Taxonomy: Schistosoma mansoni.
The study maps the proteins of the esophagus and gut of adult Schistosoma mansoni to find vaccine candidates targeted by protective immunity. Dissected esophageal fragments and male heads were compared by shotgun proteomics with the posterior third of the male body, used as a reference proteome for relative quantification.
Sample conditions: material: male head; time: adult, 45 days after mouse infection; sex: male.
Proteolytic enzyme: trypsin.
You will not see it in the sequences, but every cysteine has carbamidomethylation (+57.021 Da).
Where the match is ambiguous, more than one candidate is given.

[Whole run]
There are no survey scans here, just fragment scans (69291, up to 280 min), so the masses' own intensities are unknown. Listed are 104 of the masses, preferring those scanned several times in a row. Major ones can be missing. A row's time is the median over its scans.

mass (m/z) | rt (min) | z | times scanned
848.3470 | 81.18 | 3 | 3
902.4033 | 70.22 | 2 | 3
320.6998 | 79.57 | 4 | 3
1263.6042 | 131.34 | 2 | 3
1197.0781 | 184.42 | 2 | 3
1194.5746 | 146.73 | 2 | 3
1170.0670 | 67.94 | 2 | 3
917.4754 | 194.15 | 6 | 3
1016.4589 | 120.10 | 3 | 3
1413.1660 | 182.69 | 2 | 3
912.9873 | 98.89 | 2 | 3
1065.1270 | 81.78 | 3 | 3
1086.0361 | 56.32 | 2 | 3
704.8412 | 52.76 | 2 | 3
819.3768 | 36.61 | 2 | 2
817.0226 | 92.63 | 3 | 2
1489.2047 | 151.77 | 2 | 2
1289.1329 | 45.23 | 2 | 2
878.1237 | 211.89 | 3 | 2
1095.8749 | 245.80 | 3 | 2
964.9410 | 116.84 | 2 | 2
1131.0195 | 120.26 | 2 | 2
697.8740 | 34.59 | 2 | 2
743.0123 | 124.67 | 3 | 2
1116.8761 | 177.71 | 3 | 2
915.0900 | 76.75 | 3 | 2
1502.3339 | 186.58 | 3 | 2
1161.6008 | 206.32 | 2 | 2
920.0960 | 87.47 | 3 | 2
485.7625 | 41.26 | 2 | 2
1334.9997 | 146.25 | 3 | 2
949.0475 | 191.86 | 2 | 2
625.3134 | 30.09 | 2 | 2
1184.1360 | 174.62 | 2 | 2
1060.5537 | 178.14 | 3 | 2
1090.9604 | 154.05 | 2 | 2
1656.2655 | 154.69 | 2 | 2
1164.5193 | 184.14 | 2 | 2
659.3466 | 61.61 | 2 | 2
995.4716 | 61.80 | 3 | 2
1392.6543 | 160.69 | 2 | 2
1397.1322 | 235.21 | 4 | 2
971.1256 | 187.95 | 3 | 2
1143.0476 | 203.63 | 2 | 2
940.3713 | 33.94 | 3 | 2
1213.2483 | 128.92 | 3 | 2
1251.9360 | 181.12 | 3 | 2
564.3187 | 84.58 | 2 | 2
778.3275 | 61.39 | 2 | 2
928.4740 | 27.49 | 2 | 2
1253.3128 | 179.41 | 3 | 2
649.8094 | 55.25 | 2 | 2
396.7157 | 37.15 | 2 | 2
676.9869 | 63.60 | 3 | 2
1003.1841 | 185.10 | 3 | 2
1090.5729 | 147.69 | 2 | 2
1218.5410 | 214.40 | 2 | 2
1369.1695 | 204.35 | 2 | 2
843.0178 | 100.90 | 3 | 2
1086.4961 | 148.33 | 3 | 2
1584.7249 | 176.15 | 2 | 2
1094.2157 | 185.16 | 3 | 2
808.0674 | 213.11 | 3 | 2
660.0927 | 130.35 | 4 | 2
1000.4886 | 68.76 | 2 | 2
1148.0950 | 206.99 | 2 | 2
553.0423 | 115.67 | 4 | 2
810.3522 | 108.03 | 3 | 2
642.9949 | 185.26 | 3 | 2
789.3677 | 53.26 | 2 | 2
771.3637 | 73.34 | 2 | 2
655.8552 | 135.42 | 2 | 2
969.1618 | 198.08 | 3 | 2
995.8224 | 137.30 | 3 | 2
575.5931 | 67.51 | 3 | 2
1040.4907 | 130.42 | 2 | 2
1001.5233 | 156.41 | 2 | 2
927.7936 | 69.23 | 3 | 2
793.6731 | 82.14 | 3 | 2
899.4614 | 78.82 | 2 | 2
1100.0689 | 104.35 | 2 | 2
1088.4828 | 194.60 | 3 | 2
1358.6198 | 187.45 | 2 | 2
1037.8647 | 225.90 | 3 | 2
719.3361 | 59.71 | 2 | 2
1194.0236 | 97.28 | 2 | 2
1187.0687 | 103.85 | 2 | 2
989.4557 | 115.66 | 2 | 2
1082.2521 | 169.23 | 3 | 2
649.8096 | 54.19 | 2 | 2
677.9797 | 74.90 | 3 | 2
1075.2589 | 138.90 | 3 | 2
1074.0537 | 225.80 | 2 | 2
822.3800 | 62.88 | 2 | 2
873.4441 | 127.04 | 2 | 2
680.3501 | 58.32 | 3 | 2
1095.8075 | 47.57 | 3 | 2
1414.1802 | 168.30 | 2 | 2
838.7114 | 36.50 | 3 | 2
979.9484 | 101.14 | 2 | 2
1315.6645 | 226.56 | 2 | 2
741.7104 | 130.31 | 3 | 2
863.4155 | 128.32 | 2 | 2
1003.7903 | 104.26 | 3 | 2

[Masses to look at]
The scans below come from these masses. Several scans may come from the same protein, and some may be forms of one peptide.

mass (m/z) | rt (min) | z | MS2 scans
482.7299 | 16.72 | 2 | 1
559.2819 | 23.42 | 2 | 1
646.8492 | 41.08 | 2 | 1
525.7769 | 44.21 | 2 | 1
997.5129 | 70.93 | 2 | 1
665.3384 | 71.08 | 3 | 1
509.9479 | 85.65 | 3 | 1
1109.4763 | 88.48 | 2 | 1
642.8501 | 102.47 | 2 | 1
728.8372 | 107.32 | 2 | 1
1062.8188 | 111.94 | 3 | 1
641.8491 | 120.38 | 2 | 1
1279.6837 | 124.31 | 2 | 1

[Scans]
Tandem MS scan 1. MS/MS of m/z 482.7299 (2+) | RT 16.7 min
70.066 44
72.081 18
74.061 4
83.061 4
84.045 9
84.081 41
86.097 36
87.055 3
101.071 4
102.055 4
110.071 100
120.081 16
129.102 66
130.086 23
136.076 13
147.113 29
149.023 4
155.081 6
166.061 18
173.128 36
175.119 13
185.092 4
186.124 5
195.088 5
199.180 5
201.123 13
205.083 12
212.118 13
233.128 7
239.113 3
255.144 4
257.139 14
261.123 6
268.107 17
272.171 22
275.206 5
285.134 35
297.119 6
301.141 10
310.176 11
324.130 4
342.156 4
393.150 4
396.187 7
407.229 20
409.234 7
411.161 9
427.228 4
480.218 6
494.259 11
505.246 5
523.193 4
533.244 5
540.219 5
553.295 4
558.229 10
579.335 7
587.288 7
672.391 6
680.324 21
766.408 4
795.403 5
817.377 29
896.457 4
Fragment ions: y1 +K 147.113 | y2 +Y 310.176 | y3 +P 407.229 | y4 +S 494.259 | y6 +GE 680.324 | y7 +H 817.377 | b2 +FH 285.134 | b3 +G 342.156 | b5 +ES 558.229 | y1-H2O 129.102 | y1-NH3 130.086 | b5-H2O 540.219 | a2 257.139 | internal SP 185.092 | internal HG 195.088 | internal PY-CO 233.128 | internal PY 261.123 | internal HGE 324.130 | internal HGES 411.161 | imm P 70.066 | imm E-H2O 84.045 | imm K-NH3 84.081 | imm E 102.055 | imm H 110.071 | imm F 120.081 | imm Y 136.076
Match: FHGESPYK
How sure: very high, 99%
Protein: Calreticulin (Q06814)

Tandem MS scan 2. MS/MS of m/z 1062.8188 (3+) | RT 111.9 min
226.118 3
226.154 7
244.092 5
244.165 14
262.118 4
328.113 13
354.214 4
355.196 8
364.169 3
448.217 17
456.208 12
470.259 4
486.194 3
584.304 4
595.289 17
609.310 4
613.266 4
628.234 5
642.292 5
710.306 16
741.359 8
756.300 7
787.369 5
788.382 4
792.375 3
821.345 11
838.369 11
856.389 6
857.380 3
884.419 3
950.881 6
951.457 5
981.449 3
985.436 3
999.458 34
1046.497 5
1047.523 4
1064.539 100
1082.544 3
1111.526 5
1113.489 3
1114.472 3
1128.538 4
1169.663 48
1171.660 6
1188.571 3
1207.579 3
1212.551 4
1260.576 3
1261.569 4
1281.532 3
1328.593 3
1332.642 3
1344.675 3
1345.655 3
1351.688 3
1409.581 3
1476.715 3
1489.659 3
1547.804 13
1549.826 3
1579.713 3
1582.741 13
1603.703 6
Fragment ions: y2 +PK 244.165 | y6 787.369 | y8 +PD 999.458 | y13 1582.741 | b2 +KP 226.154 | b4 +DD 456.208 | b5 +W 642.292 | b6 +V 741.359 | b7 +D 856.389 | b8 +E 985.436 | b9 +Q 1113.489 | b10 +F 1260.576 | b13 +IDD 1603.703 | y3-H2O 354.214 | y3-NH3 355.196 | y8-H2O 981.449 | b7-H2O 838.369 | internal PDD 328.113 | internal PDDKK 584.304 | internal PDDWV 613.266 | internal PDNWD 628.234 | internal PDNWDQ 756.300 | b10 M+1 1261.569
Match: KPDDWVDEQFIDDPDDKKPDNWDQPK selected as M+1
How sure: high, 90%
Protein: Calreticulin (Q06814)

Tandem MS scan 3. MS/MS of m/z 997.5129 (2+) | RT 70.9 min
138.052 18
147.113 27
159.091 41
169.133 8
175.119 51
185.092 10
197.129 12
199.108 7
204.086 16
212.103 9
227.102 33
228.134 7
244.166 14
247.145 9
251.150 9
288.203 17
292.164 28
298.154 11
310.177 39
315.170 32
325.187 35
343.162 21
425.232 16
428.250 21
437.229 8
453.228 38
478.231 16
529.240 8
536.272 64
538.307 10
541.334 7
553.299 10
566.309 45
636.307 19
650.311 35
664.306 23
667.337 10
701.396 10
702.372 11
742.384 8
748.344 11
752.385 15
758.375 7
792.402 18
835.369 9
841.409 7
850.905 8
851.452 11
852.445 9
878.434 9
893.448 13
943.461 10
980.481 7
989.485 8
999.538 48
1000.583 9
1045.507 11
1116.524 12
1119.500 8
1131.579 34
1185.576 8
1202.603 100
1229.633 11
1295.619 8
Fragment ions: y1 +K 147.113 | y2 +Y 310.177 | y4 +PE 536.272 | y5 +N 650.311 | y7 +ID 878.434 | y10 +PVQ 1202.603 | b2 +YK 292.164 | b4 +GE 478.231 | b5 +W 664.306 | b6 +K 792.402 | y10-NH3 1185.576 | internal PVQ 325.187 | internal IDN 343.162 | internal PVQID 553.299 | internal PVQIDN 667.337 | imm W 159.091
Match: YKGEWKPVQIDNPEYK
How sure: high, 90%
Protein: Calreticulin (Q06814)

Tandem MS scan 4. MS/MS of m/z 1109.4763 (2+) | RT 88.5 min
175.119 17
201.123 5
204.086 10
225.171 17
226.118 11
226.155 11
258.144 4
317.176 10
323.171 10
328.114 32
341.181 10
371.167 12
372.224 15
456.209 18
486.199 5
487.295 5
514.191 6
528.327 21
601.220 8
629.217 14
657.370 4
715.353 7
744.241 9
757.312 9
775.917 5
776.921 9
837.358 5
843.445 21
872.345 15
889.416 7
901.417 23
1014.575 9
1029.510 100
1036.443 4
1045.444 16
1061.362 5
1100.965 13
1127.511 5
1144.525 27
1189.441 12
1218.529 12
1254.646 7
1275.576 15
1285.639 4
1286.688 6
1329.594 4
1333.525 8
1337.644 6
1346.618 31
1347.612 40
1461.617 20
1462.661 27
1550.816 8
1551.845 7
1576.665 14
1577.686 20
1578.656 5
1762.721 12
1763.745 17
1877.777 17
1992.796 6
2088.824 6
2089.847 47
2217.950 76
Fragment ions: y3 +PQK 372.224 | y4 +R 528.327 | y5 +E 657.370 | y6 +W 843.445 | y8 +GE 1029.510 | y9 +D 1144.525 | y10 +M 1275.576 | y11 +A 1346.618 | y13 +DD 1576.665 | y14 +W 1762.721 | y15 +D 1877.777 | y16 +D 1992.796 | y17 +P 2089.847 | y17^2 1045.444 | b2 +KP 226.155 | b3 +D 341.181 | b4 +D 456.209 | b6 +WD 757.312 | b7 +D 872.345 | b10 +AMD 1189.441 | y2-NH3 258.144 | y9-NH3 1127.511 | y11-NH3 1329.594 | b3-H2O 323.171 | parent-NH3^2 1100.965 | parent 2217.950 | internal PQ 226.118 | internal PDD 328.114 | internal PDDW 514.191 | internal PDDWD 629.217 | internal PDDWDD 744.241 | y11 M+1 1347.612
Match: KPDDWDDAMDGEWERPQK
How sure: very high, 99%
Protein: Calreticulin (Q06814)

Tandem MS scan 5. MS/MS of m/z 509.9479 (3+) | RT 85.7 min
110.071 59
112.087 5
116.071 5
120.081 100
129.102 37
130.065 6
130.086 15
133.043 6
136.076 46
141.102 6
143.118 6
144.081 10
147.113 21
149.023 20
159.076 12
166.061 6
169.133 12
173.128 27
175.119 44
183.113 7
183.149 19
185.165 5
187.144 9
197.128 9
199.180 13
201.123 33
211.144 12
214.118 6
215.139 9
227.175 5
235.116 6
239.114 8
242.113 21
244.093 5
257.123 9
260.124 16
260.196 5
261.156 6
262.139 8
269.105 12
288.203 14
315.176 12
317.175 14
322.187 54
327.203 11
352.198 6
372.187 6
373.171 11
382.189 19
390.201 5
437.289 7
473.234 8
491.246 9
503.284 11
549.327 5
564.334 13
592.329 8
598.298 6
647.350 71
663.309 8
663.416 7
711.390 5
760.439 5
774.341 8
Fragment ions: y1 +K 147.113 | y2 +N[Deamidated] 262.139 | y4 +PN 473.234 | b2 +TH 239.114 | b3 +L 352.198 | y1-H2O 129.102 | y1-NH3 130.086 | b5-H2O 598.298 | imm H 110.071 | imm Y 136.076
Match: THLYTLIVNPNN[Deamidated]K
How sure: very low, 15%
Lower-ranked matches: THLYTLIVNPNNK selected as M+1 (very low, 10%); THLYTLIVNPN[Deamidated]NK (very low, 10%); none of these (moderate, 65%)
Protein: Calreticulin (Q06814), if the peptide is right

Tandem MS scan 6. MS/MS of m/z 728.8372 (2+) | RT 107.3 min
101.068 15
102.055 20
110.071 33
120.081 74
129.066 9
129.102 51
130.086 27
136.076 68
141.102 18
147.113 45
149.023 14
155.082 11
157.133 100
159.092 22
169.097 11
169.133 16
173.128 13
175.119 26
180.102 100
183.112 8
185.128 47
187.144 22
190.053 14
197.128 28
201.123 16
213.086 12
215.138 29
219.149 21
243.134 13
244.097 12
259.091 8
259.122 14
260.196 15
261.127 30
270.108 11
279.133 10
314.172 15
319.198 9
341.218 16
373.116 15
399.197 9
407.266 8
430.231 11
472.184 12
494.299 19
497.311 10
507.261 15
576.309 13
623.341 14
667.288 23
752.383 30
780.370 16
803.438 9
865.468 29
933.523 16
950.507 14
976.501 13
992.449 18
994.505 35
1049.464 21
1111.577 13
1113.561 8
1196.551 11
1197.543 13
Fragment ions: y1 +K 147.113 | y3 +AT 319.198 | y5 +GM 507.261 | y6 +C 667.288 | y7 +I 780.370 | y9 +PD 992.449 | y10 +G 1049.464 | y11 +F 1196.551 | b2 +IM[Oxidation] 261.127 | y1-H2O 129.102 | y1-NH3 130.086 | b2-CH4SO 197.128 | internal GPD 270.108 | imm F 120.081
Match: IM[Oxidation]FGPDICGMATK
How sure: very high, 99%
Protein: Calreticulin (Q06814)

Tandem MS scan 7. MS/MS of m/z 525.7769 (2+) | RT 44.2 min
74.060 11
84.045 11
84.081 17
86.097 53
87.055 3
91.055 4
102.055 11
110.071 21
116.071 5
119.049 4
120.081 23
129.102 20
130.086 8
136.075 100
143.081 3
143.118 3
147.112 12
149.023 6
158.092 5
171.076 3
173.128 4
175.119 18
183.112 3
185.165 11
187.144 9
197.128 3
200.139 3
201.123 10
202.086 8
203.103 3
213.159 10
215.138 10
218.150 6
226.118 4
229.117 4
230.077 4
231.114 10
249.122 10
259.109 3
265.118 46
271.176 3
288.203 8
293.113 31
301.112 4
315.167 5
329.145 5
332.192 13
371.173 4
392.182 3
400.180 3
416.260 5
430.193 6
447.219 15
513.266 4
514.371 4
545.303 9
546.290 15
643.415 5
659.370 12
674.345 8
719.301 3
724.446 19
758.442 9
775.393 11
Fragment ions: y1 +K 147.112 | y2 +A 218.150 | y3 +N 332.192 | y4 +D 447.219 | y5 +V 546.290 | y6 +L 659.370 | y7 +V 758.442 | b2 +YE 293.113 | b3 +V 392.182 | y1-H2O 129.102 | y1-NH3 130.086 | y2-H2O 200.139 | y2-NH3 201.123 | y3-NH3 315.167 | y4-NH3 430.193 | a2 265.118 | internal VL-CO 185.165 | internal VL 213.159 | internal EV 229.117 | internal DN 230.077 | internal DNA 301.112 | internal VDN 329.145 | internal VDNA 400.180 | imm E-H2O 84.045 | imm K-NH3 84.081 | imm L/I 86.097 | imm N 87.055 | imm E 102.055 | imm Y 136.075
Match: YEVLVDNAK
How sure: very high, 99%
Protein: Calreticulin (Q06814)

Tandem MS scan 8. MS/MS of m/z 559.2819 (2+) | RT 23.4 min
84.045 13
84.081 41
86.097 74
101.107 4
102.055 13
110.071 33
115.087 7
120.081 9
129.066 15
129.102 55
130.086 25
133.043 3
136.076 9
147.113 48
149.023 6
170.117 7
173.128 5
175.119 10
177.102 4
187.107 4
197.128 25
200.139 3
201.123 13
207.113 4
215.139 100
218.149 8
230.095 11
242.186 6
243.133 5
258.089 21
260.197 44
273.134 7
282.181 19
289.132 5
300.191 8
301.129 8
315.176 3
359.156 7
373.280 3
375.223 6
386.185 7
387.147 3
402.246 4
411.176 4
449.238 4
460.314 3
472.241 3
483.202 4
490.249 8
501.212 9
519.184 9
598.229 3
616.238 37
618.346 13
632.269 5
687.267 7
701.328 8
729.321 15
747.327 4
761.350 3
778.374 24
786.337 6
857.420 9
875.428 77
Fragment ions: y1 +K 147.113 | y2 +L 260.197 | y3 +D 375.223 | y4 +D 490.249 | y5 +K 618.346 | y6 +C 778.374 | y7 +P 875.428 | b2 +EI 243.133 | y1-H2O 129.102 | y1-NH3 130.086 | y2-H2O 242.186 | y4-H2O 472.241 | y6-NH3 761.350 | y7-H2O 857.420 | a1 102.055 | a2 215.139 | internal PC-CO 230.095 | internal PC 258.089 | internal CK 289.132 | internal KDD 359.156 | internal PCK 386.185 | internal PCKD 501.212 | internal CKDD 519.184 | internal PCKDD 616.238 | internal PCKDDL 729.321 | imm E-H2O 84.045 | imm K-NH3 84.081 | imm L/I 86.097 | imm K 101.107 | imm C(cam) 133.043
Match: EIPCKDDLK
How sure: very high, 99%
Protein: Calreticulin (Q06814)

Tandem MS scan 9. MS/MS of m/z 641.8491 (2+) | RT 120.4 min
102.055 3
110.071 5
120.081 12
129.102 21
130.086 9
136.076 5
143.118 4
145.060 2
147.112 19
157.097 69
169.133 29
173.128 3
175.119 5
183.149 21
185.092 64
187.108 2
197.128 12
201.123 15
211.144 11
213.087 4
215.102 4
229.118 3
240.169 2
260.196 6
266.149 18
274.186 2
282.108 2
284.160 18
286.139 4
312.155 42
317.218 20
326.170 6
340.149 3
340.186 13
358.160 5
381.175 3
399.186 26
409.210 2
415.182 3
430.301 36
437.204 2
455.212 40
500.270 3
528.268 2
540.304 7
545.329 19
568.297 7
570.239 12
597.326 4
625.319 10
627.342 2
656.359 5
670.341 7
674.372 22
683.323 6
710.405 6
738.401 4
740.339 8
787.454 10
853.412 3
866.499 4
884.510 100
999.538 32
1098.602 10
Fragment ions: y1 +K 147.112 | y2 +L 260.196 | y3 +G 317.218 | y4 +L 430.301 | y5 +D 545.329 | y6 +E 674.372 | y7 +I 787.454 | y8 +P 884.510 | y9 +D 999.538 | y9^2 500.270 | y10 +V 1098.602 | b2 +SP 185.092 | b3 +V 284.160 | b4 +D 399.186 | y1-H2O 129.102 | y1-NH3 130.086 | y6-H2O 656.359 | y8-H2O 866.499 | b3-H2O 266.149 | b4-H2O 381.175 | a2 157.097 | internal PV-CO 169.133 | internal PI-CO 183.149 | internal VD-CO 187.108 | internal PV 197.128 | internal DL-CO 201.123 | internal PI 211.144 | internal DP 213.087 | internal VD 215.102 | internal DL 229.118 | internal DLG 286.139 | internal PVD 312.155 | internal DPI 326.170 | internal IED-H2O 340.149 | internal PIE 340.186 | internal IED 358.160 | internal PVDP 409.210 | internal EDLG 415.182 | internal DPIE 455.212 | internal PIEDL 568.297 | internal PIEDLG 625.319 | imm E 102.055
Match: SPVDPIEDLGLK
How sure: very high, 99%
Protein: Calreticulin (Q06814)

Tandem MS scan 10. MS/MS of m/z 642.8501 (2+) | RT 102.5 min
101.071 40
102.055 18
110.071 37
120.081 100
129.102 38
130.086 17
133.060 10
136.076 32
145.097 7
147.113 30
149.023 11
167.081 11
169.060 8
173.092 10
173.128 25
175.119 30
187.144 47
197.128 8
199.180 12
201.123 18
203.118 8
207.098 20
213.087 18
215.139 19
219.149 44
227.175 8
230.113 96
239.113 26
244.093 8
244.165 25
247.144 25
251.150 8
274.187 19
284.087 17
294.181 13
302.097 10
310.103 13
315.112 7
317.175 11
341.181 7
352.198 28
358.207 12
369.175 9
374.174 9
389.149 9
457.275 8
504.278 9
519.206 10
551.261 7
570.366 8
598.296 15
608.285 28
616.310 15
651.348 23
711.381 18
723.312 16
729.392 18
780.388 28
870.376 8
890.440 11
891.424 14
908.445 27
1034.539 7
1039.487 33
Fragment ions: y1 +N 133.060 | y2 +P 230.113 | b2 +TH 239.113 | b3 +L 352.198 | b5 +YT 616.310 | b6 +L 729.392 | y2-NH3 213.087 | b5-H2O 598.296 | b6-H2O 711.381 | imm H 110.071 | imm Y 136.076
Match: THLYTLIVNPN
How sure: very high, 99%
Protein: Calreticulin (Q06814)

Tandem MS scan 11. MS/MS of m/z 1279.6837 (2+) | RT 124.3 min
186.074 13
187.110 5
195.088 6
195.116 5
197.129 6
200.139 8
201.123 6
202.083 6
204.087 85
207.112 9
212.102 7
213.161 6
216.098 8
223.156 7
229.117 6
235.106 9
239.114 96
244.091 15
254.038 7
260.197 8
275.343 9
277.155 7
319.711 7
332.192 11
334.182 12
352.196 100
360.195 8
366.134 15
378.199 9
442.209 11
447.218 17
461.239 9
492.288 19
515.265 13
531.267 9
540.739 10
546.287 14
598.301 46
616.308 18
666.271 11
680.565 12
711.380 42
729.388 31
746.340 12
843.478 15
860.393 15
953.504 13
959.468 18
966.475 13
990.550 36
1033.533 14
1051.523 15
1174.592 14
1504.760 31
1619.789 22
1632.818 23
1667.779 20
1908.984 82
Relative to scan 10, the neutral mass is about 1273.67 Da heavier. The peaks in common include that scan's b2, b3, b5 and b6.
Fragment ions: y3 +NAK 332.192 | y4 +D 447.218 | y5 +V 546.287 | b2 +TH 239.114 | b3 +L 352.196 | b4 +Y 515.265 | b5 +T 616.308 | b6 +L 729.388 | y2-H2O 200.139 | y2-NH3 201.123 | b5-H2O 598.301 | b6-H2O 711.380 | internal LYT 378.199 | internal PNNKYE 746.340
Match: THLYTLIVNPNNKYEVLVDNAK
How sure: high, 90%
Protein: Calreticulin (Q06814)

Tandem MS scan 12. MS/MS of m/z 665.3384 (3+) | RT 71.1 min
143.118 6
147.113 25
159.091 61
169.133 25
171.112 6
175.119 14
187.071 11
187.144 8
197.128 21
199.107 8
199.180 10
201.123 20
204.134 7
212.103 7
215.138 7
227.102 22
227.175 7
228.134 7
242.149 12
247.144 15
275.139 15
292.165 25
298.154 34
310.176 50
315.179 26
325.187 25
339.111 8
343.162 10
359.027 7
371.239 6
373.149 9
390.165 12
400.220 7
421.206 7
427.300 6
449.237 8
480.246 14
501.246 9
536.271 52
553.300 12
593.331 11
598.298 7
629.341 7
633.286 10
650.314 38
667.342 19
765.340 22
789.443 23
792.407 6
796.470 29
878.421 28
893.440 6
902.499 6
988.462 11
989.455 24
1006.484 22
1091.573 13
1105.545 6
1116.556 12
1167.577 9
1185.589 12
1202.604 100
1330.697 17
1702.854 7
The same neutral mass as scan 3, in a different charge state and at about the same time. Recurring here: scan 3's b2, b6, y1, y2, y4, y5, y7 and y10.
Fragment ions: y1 +K 147.113 | y2 +Y 310.176 | y4 +PE 536.271 | y5 +N 650.314 | y6 +D 765.340 | y7 +I 878.421 | y8 +Q 1006.484 | y9 +V 1105.545 | y10 +P 1202.604 | y11 +K 1330.697 | y14 +GEW 1702.854 | b2 +YK 292.165 | b6 792.407 | y3-H2O 421.206 | y5-NH3 633.286 | y8-NH3 989.455 | b2-NH3 275.139 | internal PV-CO 169.133 | internal GE 187.071 | internal PV 197.128 | internal PE-CO 199.107 | internal NP 212.103 | internal PE 227.102 | internal VQ 228.134 | internal QI 242.149 | internal WK 315.179 | internal PVQ 325.187 | internal IDN 343.162 | internal GEW 373.149 | internal PEY 390.165 | internal KGEW 501.246 | internal PVQID 553.300 | internal PVQIDN 667.342 | imm W 159.091
Match: YKGEWKPVQIDNPEYK
How sure: very high, 99%
Protein: Calreticulin (Q06814)

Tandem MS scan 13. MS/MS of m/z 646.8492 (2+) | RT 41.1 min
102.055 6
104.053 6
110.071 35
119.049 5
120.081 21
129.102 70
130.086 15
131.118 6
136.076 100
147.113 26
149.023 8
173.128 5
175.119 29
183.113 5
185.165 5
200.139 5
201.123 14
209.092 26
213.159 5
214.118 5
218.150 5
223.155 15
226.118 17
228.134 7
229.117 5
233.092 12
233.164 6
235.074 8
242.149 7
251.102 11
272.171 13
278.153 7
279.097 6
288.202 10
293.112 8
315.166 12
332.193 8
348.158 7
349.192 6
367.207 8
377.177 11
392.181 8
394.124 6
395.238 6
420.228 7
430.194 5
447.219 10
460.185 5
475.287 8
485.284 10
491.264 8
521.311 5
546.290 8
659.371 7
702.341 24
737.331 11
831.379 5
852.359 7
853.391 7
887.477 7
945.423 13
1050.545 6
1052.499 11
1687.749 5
Against scan 7, the neutral mass is about 242.14 Da heavier. Recurring here: that scan's y1, y2, y3, y4, y5 and y6.
Fragment ions: y1 +K 147.113 | y2 +A 218.150 | y3 +N 332.193 | y4 +D 447.219 | y5 +V 546.290 | y6 +L 659.371 | y8 +EV 887.477 | y9 +Y 1050.545 | y1-H2O 129.102 | y1-NH3 130.086 | y2-H2O 200.139 | y2-NH3 201.123 | y3-NH3 315.166 | y4-NH3 430.194 | b2-NH3 226.118 | internal YEV 392.181 | imm E 102.055 | imm Y 136.076
Match: NKYEVLVDNAK
How sure: very high, 99%
Protein: Calreticulin (Q06814)

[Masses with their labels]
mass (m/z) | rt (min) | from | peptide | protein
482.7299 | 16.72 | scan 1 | FHGESPYK | Calreticulin (Q06814)
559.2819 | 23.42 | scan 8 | EIPCKDDLK | Calreticulin (Q06814)
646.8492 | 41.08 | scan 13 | NKYEVLVDNAK | Calreticulin (Q06814)
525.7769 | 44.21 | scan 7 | YEVLVDNAK | Calreticulin (Q06814)
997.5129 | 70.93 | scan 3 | YKGEWKPVQIDNPEYK | Calreticulin (Q06814)
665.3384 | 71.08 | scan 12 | YKGEWKPVQIDNPEYK | Calreticulin (Q06814)
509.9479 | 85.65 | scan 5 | THLYTLIVNPNN[Deamidated]K (only a guess) | Calreticulin (Q06814), if the peptide is right
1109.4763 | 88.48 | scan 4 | KPDDWDDAMDGEWERPQK | Calreticulin (Q06814)
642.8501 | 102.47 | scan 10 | THLYTLIVNPN | Calreticulin (Q06814)
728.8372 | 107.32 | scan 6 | IM[Oxidation]FGPDICGMATK | Calreticulin (Q06814)
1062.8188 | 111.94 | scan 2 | KPDDWVDEQFIDDPDDKKPDNWDQPK selected as M+1 | Calreticulin (Q06814)
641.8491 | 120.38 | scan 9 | SPVDPIEDLGLK | Calreticulin (Q06814)
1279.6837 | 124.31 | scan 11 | THLYTLIVNPNNKYEVLVDNAK | Calreticulin (Q06814)

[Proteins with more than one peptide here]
- Scans 1, 2, 3, 4, 6, 7, 8, 9, 10, 11, 12 and 13: 11 peptides of Calreticulin (Q06814). These scans cover residues 53-64, 120-140, 158-188, 213-238, 247-264 and 283-298 of its 393 residues. Scan 5 may belong here too.